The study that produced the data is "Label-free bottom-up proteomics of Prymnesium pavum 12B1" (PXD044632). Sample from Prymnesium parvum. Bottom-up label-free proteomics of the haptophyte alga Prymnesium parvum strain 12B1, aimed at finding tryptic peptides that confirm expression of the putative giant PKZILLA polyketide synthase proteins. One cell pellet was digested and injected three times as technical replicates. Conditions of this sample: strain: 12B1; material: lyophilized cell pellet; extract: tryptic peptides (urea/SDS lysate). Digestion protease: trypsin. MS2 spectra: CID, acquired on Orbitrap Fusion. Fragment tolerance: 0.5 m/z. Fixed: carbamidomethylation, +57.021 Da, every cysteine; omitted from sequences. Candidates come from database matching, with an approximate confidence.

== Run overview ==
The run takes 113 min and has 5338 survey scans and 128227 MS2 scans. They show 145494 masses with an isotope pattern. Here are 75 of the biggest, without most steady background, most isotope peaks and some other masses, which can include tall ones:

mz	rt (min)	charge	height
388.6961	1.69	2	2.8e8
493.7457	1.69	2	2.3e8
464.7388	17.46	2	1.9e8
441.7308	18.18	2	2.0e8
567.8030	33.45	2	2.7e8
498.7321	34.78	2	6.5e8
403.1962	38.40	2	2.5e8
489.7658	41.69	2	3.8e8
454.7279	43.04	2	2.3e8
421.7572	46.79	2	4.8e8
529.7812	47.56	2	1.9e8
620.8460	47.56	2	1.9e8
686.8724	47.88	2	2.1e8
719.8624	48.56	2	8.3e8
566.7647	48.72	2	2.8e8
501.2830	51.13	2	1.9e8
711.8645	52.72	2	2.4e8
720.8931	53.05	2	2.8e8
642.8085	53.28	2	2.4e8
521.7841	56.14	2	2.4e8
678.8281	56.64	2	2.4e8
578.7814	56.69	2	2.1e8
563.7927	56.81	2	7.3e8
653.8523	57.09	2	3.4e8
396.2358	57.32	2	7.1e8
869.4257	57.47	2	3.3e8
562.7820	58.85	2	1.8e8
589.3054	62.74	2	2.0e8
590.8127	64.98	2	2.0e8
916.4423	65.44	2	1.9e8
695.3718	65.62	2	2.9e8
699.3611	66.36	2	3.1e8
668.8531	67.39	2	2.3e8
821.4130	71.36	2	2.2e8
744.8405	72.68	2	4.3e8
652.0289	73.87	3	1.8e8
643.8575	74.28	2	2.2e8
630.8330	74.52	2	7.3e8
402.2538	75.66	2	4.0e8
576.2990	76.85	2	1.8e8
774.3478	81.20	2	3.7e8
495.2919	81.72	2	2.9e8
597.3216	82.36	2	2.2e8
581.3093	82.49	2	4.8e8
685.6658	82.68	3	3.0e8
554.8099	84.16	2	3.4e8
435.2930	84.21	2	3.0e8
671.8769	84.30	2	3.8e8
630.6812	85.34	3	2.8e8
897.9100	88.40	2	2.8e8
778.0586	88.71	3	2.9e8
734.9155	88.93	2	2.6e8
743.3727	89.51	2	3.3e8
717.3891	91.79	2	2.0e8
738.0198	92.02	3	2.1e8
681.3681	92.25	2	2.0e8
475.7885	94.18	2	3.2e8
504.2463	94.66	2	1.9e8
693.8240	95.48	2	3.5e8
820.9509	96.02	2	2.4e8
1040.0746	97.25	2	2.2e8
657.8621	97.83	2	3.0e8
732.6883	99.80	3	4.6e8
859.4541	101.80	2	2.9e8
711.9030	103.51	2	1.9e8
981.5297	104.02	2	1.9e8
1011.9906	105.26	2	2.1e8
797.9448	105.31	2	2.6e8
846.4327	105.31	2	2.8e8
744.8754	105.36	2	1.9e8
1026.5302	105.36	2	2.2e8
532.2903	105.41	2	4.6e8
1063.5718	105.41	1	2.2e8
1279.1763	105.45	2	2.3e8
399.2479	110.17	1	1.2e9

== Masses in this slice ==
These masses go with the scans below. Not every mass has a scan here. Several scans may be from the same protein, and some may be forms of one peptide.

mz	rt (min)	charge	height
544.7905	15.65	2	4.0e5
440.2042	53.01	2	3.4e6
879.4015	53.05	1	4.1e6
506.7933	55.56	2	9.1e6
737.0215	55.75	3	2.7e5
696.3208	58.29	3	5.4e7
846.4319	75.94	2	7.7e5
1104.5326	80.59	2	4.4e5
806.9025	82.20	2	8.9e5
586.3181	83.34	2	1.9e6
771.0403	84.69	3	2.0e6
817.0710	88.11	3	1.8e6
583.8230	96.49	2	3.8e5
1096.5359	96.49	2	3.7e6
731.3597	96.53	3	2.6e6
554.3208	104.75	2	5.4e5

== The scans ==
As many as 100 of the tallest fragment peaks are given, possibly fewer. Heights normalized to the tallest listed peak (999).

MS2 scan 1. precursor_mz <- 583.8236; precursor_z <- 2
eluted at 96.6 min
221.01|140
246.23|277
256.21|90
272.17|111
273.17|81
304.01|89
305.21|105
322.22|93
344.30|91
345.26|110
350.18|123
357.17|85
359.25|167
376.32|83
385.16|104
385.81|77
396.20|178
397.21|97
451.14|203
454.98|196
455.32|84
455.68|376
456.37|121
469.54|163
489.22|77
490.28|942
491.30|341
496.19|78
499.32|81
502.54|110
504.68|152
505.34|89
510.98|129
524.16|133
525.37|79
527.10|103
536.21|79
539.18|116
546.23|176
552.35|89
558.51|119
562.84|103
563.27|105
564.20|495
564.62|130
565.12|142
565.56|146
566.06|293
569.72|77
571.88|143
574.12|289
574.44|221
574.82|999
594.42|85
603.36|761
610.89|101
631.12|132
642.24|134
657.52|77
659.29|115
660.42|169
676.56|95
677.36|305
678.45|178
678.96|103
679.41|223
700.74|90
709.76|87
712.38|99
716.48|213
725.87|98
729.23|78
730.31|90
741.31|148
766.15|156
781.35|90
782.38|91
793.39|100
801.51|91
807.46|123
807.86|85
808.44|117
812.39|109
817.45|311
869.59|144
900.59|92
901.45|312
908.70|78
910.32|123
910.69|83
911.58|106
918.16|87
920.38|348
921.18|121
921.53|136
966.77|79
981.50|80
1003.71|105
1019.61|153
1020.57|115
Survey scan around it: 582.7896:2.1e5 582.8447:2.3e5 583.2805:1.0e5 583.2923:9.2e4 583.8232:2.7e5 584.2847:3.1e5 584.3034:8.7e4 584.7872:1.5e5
Proposed sequence: YGETLLPFVK - high
Source protein: Uncharacterized protein (AB1Y20_016229, A0AB34IEM4)
Peaks accounted for:
221.01,b_2
246.23,y_2
350.18,b_3
451.14,b_4
490.28,y_4
491.30,y_4 13C
536.21,a_5
546.23,b_5-H2O
564.20,b_5
574.82,p-H2O²⁺
603.36,y_5
659.29,b_6-H2O
677.36,b_6
678.45,b_6 13C
716.48,y_6
817.45,y_7

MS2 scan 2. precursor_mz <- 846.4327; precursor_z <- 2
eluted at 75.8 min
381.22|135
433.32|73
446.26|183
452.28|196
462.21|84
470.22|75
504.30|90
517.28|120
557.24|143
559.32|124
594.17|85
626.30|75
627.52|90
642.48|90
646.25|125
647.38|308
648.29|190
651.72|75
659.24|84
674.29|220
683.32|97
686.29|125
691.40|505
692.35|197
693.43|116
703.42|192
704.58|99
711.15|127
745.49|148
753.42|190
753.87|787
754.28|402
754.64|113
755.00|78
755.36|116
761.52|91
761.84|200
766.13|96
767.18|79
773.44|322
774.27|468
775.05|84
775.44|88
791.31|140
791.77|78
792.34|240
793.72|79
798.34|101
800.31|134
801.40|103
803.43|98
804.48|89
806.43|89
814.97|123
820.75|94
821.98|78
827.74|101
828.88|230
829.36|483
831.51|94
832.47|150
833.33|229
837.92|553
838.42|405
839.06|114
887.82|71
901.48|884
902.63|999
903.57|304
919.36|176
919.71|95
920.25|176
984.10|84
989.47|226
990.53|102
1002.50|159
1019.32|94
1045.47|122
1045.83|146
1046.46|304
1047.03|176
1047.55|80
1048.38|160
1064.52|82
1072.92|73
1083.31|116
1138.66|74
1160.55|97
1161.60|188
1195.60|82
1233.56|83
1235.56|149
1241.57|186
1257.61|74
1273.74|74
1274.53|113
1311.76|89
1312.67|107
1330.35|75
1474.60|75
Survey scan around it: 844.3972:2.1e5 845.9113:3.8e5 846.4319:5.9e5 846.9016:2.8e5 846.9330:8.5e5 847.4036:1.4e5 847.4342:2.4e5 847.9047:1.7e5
Proposed sequence: VATM(ox)LDGSPLPAAAYAK - high
Source protein: O-acyltransferase WSD1 C-terminal domain-containing protein (AB1Y20_006916, A0AB34J182)
Peaks accounted for:
381.22,y_3
452.28,y_4
504.30,a_5
594.17,y_6
647.38,b_6
686.29,b_7-H2O
691.40,y_7
692.35,y_7 13C
711.15,y_14²⁺
761.52,y_15²⁺
773.44,b_8-H2O
791.31,b_8
837.92,p-H2O²⁺
838.42,p-NH3²⁺
901.48,y_9
1045.47,y_11
1160.55,y_12
1273.74,y_13
1311.76,b_14
1474.60,b_15

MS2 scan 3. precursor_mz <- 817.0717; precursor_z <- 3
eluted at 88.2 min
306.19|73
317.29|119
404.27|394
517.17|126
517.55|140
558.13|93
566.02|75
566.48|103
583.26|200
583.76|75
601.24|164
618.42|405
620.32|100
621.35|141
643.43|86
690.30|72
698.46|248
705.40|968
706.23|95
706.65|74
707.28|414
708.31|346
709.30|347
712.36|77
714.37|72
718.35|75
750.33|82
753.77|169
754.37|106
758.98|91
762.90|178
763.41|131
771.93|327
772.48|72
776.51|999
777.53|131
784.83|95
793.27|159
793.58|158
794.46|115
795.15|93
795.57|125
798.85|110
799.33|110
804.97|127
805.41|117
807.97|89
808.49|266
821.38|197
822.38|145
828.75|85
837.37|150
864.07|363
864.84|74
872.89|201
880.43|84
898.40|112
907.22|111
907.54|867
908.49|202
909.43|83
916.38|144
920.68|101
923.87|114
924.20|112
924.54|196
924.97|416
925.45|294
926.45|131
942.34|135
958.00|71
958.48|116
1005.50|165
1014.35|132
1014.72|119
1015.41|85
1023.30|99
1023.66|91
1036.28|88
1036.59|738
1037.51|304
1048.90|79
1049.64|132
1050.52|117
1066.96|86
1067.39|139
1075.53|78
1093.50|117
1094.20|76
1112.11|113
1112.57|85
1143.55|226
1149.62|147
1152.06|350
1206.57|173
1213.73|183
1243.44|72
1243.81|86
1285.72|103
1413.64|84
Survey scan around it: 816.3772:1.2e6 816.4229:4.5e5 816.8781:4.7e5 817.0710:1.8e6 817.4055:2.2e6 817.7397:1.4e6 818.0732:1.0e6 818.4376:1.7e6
Proposed sequence: EKNQTPISSEEGLEMASTISAVK - high
Source protein: Uncharacterized protein (AB1Y20_012875, A0AB34ILZ6)
Peaks accounted for:
317.29,y_3
404.27,y_4
618.42,y_6
698.46,b_6 or b_13-H2O²⁺
705.40,y_7
706.23,y_7 13C
707.28,b_13²⁺
771.93,b_14²⁺
776.51,y_8
777.53,y_8 13C
837.37,b_15²⁺
864.07,b_16-H2O²⁺
872.89,b_16²⁺
907.54,y_9
908.49,y_9 13C
924.97,y_18²⁺
958.00,b_18-H2O²⁺
1014.72,b_19-H2O²⁺
1023.66,b_19²⁺
1036.59,y_10
1037.51,y_10 13C
1067.39,b_20²⁺
1149.62,y_11
1152.06,b_22²⁺
1413.64,b_13

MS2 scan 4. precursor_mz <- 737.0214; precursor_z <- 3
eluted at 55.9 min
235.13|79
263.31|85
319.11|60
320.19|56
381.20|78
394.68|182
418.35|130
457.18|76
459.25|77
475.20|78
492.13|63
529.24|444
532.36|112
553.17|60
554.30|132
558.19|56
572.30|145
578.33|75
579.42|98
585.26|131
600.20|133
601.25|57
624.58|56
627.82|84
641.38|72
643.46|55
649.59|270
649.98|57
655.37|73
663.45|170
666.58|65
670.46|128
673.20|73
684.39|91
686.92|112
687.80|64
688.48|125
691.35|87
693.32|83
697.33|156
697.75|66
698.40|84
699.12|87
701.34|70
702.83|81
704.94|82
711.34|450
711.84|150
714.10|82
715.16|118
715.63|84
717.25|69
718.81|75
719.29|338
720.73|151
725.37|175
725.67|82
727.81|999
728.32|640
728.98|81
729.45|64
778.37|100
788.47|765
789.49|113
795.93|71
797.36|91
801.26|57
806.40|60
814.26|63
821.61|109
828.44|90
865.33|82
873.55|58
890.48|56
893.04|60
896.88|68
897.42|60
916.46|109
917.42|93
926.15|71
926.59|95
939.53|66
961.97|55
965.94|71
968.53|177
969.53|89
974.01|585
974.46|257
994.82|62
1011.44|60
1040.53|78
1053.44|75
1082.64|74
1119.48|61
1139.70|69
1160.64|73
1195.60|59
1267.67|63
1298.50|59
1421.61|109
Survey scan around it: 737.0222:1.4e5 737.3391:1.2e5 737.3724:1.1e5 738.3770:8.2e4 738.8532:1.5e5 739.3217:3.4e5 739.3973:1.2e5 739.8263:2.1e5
Proposed sequence: YVYQDQSRPNGIPSEGVSGR - high
Source protein: Sulfatase N-terminal domain-containing protein (AB1Y20_015353, A0AB34JWI6)
Peaks accounted for:
235.13,a_2
263.31,b_2
319.11,y_3
394.68,y_8²⁺
418.35,y_4
475.20,y_5
554.30,b_4
585.26,y_12²⁺
663.45,y_13²⁺
691.35,y_7
711.34,b_12²⁺
788.47,y_8
789.49,y_8 13C
797.36,b_6
828.44,y_16²⁺
974.01,y_18²⁺
1040.53,b_8
1119.48,b_9-H2O
1421.61,b_12

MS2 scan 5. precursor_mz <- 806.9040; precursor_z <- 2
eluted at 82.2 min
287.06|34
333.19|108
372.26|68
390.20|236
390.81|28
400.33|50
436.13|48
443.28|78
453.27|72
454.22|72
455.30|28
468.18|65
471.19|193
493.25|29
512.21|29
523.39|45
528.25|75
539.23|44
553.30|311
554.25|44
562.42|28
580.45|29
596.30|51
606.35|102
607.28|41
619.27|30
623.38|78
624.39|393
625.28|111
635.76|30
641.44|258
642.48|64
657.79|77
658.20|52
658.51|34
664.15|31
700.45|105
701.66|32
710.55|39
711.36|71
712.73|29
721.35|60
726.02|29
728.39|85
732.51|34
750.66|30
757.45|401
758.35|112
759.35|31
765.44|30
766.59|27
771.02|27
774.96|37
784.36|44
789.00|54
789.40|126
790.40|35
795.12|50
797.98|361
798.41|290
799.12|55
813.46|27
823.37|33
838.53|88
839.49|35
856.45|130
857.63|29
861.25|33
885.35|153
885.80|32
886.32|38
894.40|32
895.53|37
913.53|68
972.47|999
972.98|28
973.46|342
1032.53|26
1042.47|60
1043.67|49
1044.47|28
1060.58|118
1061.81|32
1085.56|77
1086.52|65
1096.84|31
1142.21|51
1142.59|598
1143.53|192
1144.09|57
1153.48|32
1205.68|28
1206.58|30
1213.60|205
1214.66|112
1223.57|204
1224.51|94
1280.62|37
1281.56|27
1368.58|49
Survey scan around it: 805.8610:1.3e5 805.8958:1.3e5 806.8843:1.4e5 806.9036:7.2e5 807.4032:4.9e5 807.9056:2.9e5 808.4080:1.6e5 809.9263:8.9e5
Proposed sequence: ATNLAGISQGFYGSAR - high
Source protein: V-SNARE coiled-coil homology domain-containing protein (AB1Y20_004952, A0AB34J2Q8)
Peaks accounted for:
287.06,b_3
333.19,y_3
390.20,y_4
400.33,b_4
453.27,b_5-H2O
471.19,b_5
528.25,b_6
553.30,y_5
554.25,y_5 13C
623.38,b_7-H2O
624.39,b_7-NH3
625.28,b_7-NH3 13C
641.44,b_7
642.48,b_7 13C
700.45,y_6 or a_8
711.36,b_8-NH3
728.39,b_8
757.45,y_7
758.35,y_7 13C
797.98,p-H2O²⁺
838.53,b_9-H2O
856.45,b_9
857.63,b_9 13C
885.35,y_8
895.53,b_10-H2O
913.53,b_10
972.47,y_9
1032.53,a_11
1042.47,b_11-H2O
1060.58,b_11
1085.56,y_10
1086.52,y_10 13C
1142.59,y_11
1143.53,y_11 13C
1205.68,b_12-H2O
1206.58,b_12-NH3
1213.60,y_12
1214.66,y_12 13C
1223.57,b_12
1224.51,b_12 13C
1280.62,b_13
1281.56,b_13 13C

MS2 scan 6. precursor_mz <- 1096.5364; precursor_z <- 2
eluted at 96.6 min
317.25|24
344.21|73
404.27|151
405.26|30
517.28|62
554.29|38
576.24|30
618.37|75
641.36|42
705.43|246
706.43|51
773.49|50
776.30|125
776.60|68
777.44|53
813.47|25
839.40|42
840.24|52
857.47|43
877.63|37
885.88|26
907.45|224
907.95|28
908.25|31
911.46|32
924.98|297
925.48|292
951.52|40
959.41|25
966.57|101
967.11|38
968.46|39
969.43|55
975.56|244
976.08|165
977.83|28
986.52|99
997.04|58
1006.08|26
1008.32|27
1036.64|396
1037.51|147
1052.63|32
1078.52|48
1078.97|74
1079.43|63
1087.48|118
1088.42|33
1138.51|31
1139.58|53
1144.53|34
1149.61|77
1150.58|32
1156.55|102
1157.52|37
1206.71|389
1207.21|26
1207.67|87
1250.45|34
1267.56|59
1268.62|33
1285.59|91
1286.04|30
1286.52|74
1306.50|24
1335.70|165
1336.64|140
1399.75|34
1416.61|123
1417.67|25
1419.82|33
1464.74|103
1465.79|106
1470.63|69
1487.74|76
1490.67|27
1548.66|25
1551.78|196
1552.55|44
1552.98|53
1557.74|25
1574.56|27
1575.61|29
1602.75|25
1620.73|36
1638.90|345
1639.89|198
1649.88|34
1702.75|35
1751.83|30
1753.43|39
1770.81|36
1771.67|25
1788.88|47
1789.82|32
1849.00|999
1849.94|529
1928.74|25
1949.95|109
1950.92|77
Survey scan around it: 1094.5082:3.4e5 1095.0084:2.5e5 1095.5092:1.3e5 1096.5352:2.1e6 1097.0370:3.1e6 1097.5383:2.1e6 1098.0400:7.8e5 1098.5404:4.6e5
Relative to scan 3, the neutral mass is about 257.14 Da lighter. The peaks in common include that scan's y_3, y_4, y_6, y_7, y_9, y_10, y_11 and y_18²⁺. Moved by the same mass: that scan's b_13 to 1156.55 (b_11 here).
Proposed sequence: NQTPISSEEGLEMASTISAVK - high
Source protein: Uncharacterized protein (AB1Y20_012875, A0AB34ILZ6)
Peaks accounted for:
317.25,y_3
344.21,b_3
404.27,y_4
405.26,y_4 13C
517.28,y_5
554.29,b_5
618.37,y_6
641.36,b_6
705.43,y_7
706.43,y_7 13C
776.30,y_15²⁺ or y_8
839.40,b_8-H2O
857.47,b_8
907.45,y_9
924.98,y_18²⁺
966.57,y_19-H2O²⁺
968.46,b_9-H2O
969.43,b_9-NH3
975.56,y_19²⁺
986.52,b_9
1036.64,y_10
1037.51,y_10 13C
1087.48,p-H2O²⁺
1138.51,b_11-H2O
1139.58,b_11-NH3
1149.61,y_11
1150.58,y_11 13C
1156.55,b_11
1157.52,b_11 13C
1206.71,y_12
1267.56,b_12-H2O
1285.59,b_12
1335.70,y_13
1336.64,y_13 13C
1416.61,b_13
1417.67,b_13 13C
1464.74,y_14
1465.79,y_14 13C
1470.63,b_14-NH3
1487.74,b_14
1551.78,y_15
1557.74,b_15-NH3
1620.73,y_16-H2O
1638.90,y_16
1639.89,y_16 13C
1751.83,y_17
1770.81,b_17-H2O
1771.67,b_17-H2O 13C
1788.88,b_17
1789.82,b_17 13C
1849.00,y_18
1849.94,y_18 13C
1949.95,y_19
1950.92,y_19 13C

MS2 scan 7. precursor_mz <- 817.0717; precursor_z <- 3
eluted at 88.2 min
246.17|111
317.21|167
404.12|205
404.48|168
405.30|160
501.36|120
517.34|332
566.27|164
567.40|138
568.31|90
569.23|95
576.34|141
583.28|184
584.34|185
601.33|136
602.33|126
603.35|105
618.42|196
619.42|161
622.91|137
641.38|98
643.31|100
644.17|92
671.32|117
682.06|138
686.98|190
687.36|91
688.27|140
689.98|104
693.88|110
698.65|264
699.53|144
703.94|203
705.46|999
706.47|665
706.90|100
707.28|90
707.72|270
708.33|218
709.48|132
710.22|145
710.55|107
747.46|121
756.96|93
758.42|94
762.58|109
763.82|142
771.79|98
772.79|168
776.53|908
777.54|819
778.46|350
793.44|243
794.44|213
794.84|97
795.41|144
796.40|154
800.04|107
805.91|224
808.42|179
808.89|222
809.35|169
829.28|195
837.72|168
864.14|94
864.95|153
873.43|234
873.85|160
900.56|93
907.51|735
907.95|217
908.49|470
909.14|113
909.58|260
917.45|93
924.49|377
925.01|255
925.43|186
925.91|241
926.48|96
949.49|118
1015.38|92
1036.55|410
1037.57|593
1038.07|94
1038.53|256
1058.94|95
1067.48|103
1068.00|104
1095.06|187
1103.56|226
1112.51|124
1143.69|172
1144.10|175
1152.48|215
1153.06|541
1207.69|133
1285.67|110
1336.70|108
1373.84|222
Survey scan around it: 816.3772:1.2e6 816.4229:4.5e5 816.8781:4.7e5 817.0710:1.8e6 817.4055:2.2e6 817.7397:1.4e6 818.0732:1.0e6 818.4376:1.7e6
The same precursor as scan 3 and at about the same time. Shared peaks include scan 3's y_3, y_6, y_7, y_8, y_9, y_10 and y_18²⁺.
Proposed sequence: EKNQTPISSEEGLEMASTISAVK - high
Source protein: Uncharacterized protein (AB1Y20_012875, A0AB34ILZ6)
Peaks accounted for:
246.17,y_2
317.21,y_3
517.34,y_5
583.28,b_5-H2O
584.34,b_5-NH3
601.33,b_5
618.42,y_6
705.46,y_7
758.42,y_8-H2O
776.53,y_8
793.44,b_7-H2O
907.51,y_9
924.49,y_18²⁺
1036.55,y_10

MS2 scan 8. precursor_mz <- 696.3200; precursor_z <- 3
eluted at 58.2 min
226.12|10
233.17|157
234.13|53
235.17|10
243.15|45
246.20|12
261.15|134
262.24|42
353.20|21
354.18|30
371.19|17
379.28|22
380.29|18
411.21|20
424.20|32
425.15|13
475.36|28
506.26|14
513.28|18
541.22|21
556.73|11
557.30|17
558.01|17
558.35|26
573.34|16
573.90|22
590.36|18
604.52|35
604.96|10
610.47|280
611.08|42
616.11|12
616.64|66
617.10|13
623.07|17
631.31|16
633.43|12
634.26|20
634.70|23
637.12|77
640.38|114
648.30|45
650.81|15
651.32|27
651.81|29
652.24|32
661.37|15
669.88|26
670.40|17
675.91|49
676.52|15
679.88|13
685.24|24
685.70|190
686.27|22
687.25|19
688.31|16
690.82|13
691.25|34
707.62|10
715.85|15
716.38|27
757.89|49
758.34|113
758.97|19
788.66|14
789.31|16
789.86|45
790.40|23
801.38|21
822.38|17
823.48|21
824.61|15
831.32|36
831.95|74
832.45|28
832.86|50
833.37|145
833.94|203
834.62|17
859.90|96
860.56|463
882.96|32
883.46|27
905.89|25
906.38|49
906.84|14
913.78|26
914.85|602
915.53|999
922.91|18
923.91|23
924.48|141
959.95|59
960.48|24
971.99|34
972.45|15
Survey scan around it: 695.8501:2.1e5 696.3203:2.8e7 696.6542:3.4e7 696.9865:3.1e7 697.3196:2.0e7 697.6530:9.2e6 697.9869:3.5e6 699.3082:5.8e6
Proposed sequence: unidentified

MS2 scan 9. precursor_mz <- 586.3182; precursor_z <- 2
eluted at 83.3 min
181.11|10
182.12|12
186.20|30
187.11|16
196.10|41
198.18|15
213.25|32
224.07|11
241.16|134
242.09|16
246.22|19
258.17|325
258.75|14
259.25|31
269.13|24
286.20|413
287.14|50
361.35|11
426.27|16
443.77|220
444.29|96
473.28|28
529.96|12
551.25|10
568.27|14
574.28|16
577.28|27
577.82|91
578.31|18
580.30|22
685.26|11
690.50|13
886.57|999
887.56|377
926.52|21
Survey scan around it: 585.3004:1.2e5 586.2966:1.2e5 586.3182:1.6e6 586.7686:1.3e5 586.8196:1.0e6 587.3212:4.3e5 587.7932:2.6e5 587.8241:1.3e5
Proposed sequence: WVPVESLDVK - fairly high
Source protein: O-acyltransferase WSD1 C-terminal domain-containing protein (AB1Y20_006916, A0AB34J182)
Peaks accounted for:
258.17,a_2
269.13,b_2-NH3
286.20,b_2
443.77,y_8²⁺
577.28,p-H2O²⁺
886.57,y_8
887.56,y_8 13C
926.52,b_8

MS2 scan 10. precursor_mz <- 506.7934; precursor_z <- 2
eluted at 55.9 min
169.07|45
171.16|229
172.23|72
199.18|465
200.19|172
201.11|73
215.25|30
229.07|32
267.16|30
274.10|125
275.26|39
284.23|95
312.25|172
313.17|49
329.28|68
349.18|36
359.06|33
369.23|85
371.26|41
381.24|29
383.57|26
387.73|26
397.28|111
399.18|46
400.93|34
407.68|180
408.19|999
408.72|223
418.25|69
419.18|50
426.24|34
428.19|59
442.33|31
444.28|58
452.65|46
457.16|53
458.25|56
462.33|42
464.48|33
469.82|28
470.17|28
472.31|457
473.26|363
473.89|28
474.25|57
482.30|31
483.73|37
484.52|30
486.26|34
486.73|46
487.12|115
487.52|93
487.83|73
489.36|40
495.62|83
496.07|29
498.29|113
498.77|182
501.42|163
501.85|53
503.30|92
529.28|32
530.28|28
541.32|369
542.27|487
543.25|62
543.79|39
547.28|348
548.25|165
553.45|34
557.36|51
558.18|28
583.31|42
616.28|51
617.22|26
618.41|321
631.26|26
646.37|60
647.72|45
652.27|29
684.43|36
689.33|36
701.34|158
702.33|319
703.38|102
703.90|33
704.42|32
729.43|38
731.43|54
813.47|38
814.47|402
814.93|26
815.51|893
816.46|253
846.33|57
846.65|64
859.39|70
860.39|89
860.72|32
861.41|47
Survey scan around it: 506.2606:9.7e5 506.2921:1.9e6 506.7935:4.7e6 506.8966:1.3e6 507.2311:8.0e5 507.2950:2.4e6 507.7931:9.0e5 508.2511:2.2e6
Proposed sequence: VVLCPPTVK - high
Source protein: Uncharacterized protein (AB1Y20_012875, A0AB34ILZ6)
Peaks accounted for:
171.16,a_2
199.18,b_2
284.23,a_3
312.25,b_3
329.28,y_3-H2O
408.19,y_7²⁺
426.24,y_4-H2O
472.31,b_4
498.77,p-NH3²⁺
541.32,y_5
701.34,y_6
814.47,y_7

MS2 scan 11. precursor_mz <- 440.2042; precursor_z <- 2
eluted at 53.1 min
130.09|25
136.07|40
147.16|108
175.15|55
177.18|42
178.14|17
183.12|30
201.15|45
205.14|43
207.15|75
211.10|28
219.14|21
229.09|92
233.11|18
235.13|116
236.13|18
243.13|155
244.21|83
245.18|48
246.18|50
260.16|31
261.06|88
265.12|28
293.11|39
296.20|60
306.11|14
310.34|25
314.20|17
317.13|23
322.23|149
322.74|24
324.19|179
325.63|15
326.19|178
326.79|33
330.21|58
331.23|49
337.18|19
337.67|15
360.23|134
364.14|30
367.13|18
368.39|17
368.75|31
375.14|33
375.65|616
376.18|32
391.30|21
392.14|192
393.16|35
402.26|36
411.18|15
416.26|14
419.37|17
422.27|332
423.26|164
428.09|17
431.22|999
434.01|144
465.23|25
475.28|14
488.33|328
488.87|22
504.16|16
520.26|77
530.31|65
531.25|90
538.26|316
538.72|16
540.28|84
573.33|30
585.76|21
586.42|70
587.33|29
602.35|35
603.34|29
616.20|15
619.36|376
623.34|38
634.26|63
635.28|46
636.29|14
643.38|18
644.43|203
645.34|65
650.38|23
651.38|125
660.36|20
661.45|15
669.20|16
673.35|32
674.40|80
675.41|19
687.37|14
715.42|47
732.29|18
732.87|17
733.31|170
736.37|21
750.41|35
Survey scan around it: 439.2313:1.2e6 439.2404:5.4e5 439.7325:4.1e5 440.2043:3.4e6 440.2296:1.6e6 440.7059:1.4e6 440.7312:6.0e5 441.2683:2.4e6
Proposed sequence: (ac)-SMMQNVK - high
Source protein: Uncharacterized protein (AB1Y20_012875, A0AB34ILZ6)
Peaks accounted for:
147.16,y_1
229.09,y_2-NH3
243.13,b_2-H2O
246.18,y_2
261.06,b_2
360.23,y_3
364.14,a_3
375.65,y_6²⁺
392.14,b_3
393.16,b_3 13C
431.22,p-H2O²⁺
488.33,y_4
520.26,b_4
602.35,y_5-NH3
619.36,y_5
634.26,b_5
733.31,b_6
750.41,y_6

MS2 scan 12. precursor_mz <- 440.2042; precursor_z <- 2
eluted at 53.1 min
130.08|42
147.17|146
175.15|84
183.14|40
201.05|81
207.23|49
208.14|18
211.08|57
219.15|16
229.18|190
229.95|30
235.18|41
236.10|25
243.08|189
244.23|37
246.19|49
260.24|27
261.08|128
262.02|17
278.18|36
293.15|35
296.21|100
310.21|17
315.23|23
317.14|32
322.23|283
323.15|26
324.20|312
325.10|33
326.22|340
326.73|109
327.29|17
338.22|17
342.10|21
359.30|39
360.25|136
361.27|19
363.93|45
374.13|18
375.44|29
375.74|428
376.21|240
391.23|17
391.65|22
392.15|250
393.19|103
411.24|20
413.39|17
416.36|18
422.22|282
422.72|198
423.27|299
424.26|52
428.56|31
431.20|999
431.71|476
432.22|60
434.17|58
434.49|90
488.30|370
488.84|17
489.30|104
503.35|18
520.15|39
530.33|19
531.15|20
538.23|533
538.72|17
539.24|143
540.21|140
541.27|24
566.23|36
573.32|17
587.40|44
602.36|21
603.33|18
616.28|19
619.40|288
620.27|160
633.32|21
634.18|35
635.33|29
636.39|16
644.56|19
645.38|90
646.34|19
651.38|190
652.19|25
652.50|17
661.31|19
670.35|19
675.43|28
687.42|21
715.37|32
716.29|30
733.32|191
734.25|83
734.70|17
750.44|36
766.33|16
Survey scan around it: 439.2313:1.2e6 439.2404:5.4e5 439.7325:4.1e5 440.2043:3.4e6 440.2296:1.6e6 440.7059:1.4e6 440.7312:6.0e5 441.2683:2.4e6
The same precursor as scan 11 and at about the same time. Shared peaks include that scan's b_6, y_1, y_2, y_3, y_4, y_5, y_6 and y_6²⁺.
Proposed sequence: (ac)-SMMQNVK - high
Source protein: Uncharacterized protein (AB1Y20_012875, A0AB34ILZ6)
Peaks accounted for:
147.17,y_1
229.18,y_2-NH3
243.08,b_2-H2O
246.19,y_2
261.08,b_2
360.25,y_3
361.27,y_3 13C
375.74,y_6²⁺
392.15,b_3
431.20,p-H2O²⁺
488.30,y_4
520.15,b_4
602.36,y_5-NH3
619.40,y_5
634.18,b_5
715.37,b_6-H2O
733.32,b_6
734.25,b_6 13C
750.44,y_6

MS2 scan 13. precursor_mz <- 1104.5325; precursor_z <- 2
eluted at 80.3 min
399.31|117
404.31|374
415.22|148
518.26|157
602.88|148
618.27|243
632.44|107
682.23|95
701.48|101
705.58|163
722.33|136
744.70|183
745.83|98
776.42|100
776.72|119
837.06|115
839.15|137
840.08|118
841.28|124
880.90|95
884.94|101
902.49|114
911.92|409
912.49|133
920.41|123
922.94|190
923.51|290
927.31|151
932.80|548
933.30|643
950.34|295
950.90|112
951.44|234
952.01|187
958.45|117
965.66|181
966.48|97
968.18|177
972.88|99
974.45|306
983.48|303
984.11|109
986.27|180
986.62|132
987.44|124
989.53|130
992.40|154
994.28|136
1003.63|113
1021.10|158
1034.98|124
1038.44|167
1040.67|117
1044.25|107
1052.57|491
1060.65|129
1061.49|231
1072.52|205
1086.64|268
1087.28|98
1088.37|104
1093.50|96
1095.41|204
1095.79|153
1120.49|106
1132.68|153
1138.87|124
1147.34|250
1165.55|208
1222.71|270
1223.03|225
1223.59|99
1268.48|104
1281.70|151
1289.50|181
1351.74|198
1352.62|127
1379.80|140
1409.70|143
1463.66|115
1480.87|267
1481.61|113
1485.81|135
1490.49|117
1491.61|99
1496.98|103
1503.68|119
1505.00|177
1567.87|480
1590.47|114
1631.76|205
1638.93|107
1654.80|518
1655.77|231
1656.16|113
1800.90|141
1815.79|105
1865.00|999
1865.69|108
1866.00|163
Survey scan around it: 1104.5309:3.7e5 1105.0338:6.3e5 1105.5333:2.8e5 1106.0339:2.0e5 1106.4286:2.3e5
Compared with scan 6, the neutral mass is about 15.99 Da heavier. Recurring here: scan 6's b_9, y_4 and y_7. Moved by the same mass: scan 6's b_14 to 1503.68, y_9 to 923.51, y_10 to 1052.57, y_11 to 1165.55, y_12 to 1222.71.
Proposed sequence: NQTPISSEEGLEM(ox)ASTISAVK - high
Source protein: Uncharacterized protein (AB1Y20_012875, A0AB34ILZ6)
Peaks accounted for:
404.31,y_4
705.58,y_7
776.42,y_8
923.51,y_9
933.30,y_18²⁺
958.45,a_9
983.48,y_19²⁺
986.62,b_9
1052.57,y_10
1095.79,p-H2O²⁺
1165.55,y_11
1222.71,y_12
1351.74,y_13
1352.62,y_13 13C
1480.87,y_14
1485.81,b_14-H2O
1503.68,b_14
1567.87,y_15
1654.80,y_16
1655.77,y_16 13C
1865.00,y_18

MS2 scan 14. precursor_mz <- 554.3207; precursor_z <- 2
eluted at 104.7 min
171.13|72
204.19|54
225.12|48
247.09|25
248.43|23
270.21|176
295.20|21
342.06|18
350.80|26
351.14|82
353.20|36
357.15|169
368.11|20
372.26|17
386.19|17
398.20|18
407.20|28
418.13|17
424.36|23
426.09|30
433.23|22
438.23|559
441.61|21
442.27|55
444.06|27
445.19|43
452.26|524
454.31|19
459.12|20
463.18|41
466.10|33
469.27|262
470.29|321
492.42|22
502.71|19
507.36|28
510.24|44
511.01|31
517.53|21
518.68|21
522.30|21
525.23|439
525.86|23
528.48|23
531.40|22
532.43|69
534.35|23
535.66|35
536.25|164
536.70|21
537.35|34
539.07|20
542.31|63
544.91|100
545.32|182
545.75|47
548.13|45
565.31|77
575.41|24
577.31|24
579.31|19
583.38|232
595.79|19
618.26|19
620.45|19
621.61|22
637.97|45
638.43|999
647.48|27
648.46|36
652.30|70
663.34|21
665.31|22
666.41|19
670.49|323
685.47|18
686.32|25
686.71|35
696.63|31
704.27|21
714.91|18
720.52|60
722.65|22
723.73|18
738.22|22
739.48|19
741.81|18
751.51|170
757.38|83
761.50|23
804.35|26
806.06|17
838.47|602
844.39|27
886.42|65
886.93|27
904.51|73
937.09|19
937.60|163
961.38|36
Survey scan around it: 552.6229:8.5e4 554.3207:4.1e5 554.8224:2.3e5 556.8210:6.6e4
Proposed sequence: GLVSIISSFGK - high
Source protein: SMP-30/Gluconolactonase/LRE-like region domain-containing protein (AB1Y20_017345, A0AB34JN48)
Peaks accounted for:
171.13,b_2
204.19,y_2
270.21,b_3
351.14,y_3
357.15,b_4
438.23,y_4
452.26,b_5-H2O
469.27,y_9²⁺
470.29,b_5
525.23,y_5
545.32,p-H2O²⁺
565.31,b_6-H2O
583.38,b_6
638.43,y_6
670.49,b_7
751.51,y_7
757.38,b_8
838.47,y_8
886.42,b_9-H2O
904.51,b_9
937.60,y_9

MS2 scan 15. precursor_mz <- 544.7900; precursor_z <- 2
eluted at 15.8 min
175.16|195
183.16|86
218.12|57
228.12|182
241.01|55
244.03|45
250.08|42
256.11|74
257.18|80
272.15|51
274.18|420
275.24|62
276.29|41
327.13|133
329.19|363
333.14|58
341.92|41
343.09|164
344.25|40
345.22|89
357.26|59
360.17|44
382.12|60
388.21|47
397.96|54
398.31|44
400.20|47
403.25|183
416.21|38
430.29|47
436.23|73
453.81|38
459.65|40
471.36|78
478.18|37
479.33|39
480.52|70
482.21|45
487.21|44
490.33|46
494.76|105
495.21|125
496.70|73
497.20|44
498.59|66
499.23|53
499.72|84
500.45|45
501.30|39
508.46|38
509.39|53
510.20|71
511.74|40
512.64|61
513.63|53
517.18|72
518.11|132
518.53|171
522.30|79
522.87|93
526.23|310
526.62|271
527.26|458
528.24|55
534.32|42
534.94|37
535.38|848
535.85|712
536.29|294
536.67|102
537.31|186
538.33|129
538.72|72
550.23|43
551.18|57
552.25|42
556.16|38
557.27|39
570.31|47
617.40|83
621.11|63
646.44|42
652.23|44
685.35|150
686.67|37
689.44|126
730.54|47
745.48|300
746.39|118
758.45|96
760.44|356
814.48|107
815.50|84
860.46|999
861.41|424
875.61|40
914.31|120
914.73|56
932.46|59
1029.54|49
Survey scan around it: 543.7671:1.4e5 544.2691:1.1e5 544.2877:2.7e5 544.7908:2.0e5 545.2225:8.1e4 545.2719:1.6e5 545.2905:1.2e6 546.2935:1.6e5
Proposed sequence: VKDQVDEVR isolated at M+1 - high
Source protein: V-SNARE coiled-coil homology domain-containing protein (AB1Y20_004952, A0AB34J2Q8)
Peaks accounted for:
175.16,y_1
228.12,b_2
257.18,y_2-NH3
274.18,y_2
343.09,b_3
403.25,y_3
471.36,b_4
494.76,y_8²⁺
535.38,p-H2O²⁺
570.31,b_5
617.40,y_5
685.35,b_6
745.48,y_6
746.39,y_6 13C
814.48,b_7
860.46,y_7
861.41,y_7 13C

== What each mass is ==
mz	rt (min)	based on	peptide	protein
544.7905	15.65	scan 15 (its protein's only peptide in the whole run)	VKDQVDEVR isolated at M+1	V-SNARE coiled-coil homology domain-containing protein (A0AB34J2Q8) (rests on one peptide)
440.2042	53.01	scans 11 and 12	(ac)-SMMQNVK	Uncharacterized protein (A0AB34ILZ6)
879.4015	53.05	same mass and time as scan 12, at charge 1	(ac)-SMMQNVK	Uncharacterized protein (A0AB34ILZ6)
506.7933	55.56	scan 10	VVLCPPTVK	Uncharacterized protein (A0AB34ILZ6)
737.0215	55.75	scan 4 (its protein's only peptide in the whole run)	YVYQDQSRPNGIPSEGVSGR	Sulfatase N-terminal domain-containing protein (A0AB34JWI6) (rests on one peptide)
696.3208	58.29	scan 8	not assigned	-
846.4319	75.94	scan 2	VATM(ox)LDGSPLPAAAYAK	O-acyltransferase WSD1 C-terminal domain-containing protein (A0AB34J182)
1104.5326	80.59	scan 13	NQTPISSEEGLEM(ox)ASTISAVK	Uncharacterized protein (A0AB34ILZ6)
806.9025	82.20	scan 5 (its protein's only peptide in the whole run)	ATNLAGISQGFYGSAR	V-SNARE coiled-coil homology domain-containing protein (A0AB34J2Q8) (rests on one peptide)
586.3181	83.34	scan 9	WVPVESLDVK	O-acyltransferase WSD1 C-terminal domain-containing protein (A0AB34J182)
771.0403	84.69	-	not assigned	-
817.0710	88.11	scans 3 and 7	EKNQTPISSEEGLEMASTISAVK	Uncharacterized protein (A0AB34ILZ6)
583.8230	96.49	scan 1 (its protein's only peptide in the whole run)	YGETLLPFVK	Uncharacterized protein (A0AB34IEM4) (rests on one peptide)
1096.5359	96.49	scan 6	NQTPISSEEGLEMASTISAVK	Uncharacterized protein (A0AB34ILZ6)
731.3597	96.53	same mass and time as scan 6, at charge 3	NQTPISSEEGLEMASTISAVK	Uncharacterized protein (A0AB34ILZ6)
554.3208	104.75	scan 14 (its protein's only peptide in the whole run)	GLVSIISSFGK	SMP-30/Gluconolactonase/LRE-like region domain-containing protein (A0AB34JN48) (rests on one peptide)

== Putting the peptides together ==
- Scans 2 and 9: 2 peptides of O-acyltransferase WSD1 C-terminal domain-containing protein (AB1Y20_006916, A0AB34J182). These scans cover residues 66-75 and 145-161 of its 440 residues.
- Scans 3, 6, 7, 10, 11, 12 and 13: 4 peptides of Uncharacterized protein (AB1Y20_012875, A0AB34ILZ6). These scans cover residues 2-8, 134-156 and 178-186 of its 196 residues.
- Scans 5 and 15: 2 peptides of V-SNARE coiled-coil homology domain-containing protein (AB1Y20_004952, A0AB34J2Q8). These scans cover residues 170-178 and 209-224 of its 263 residues.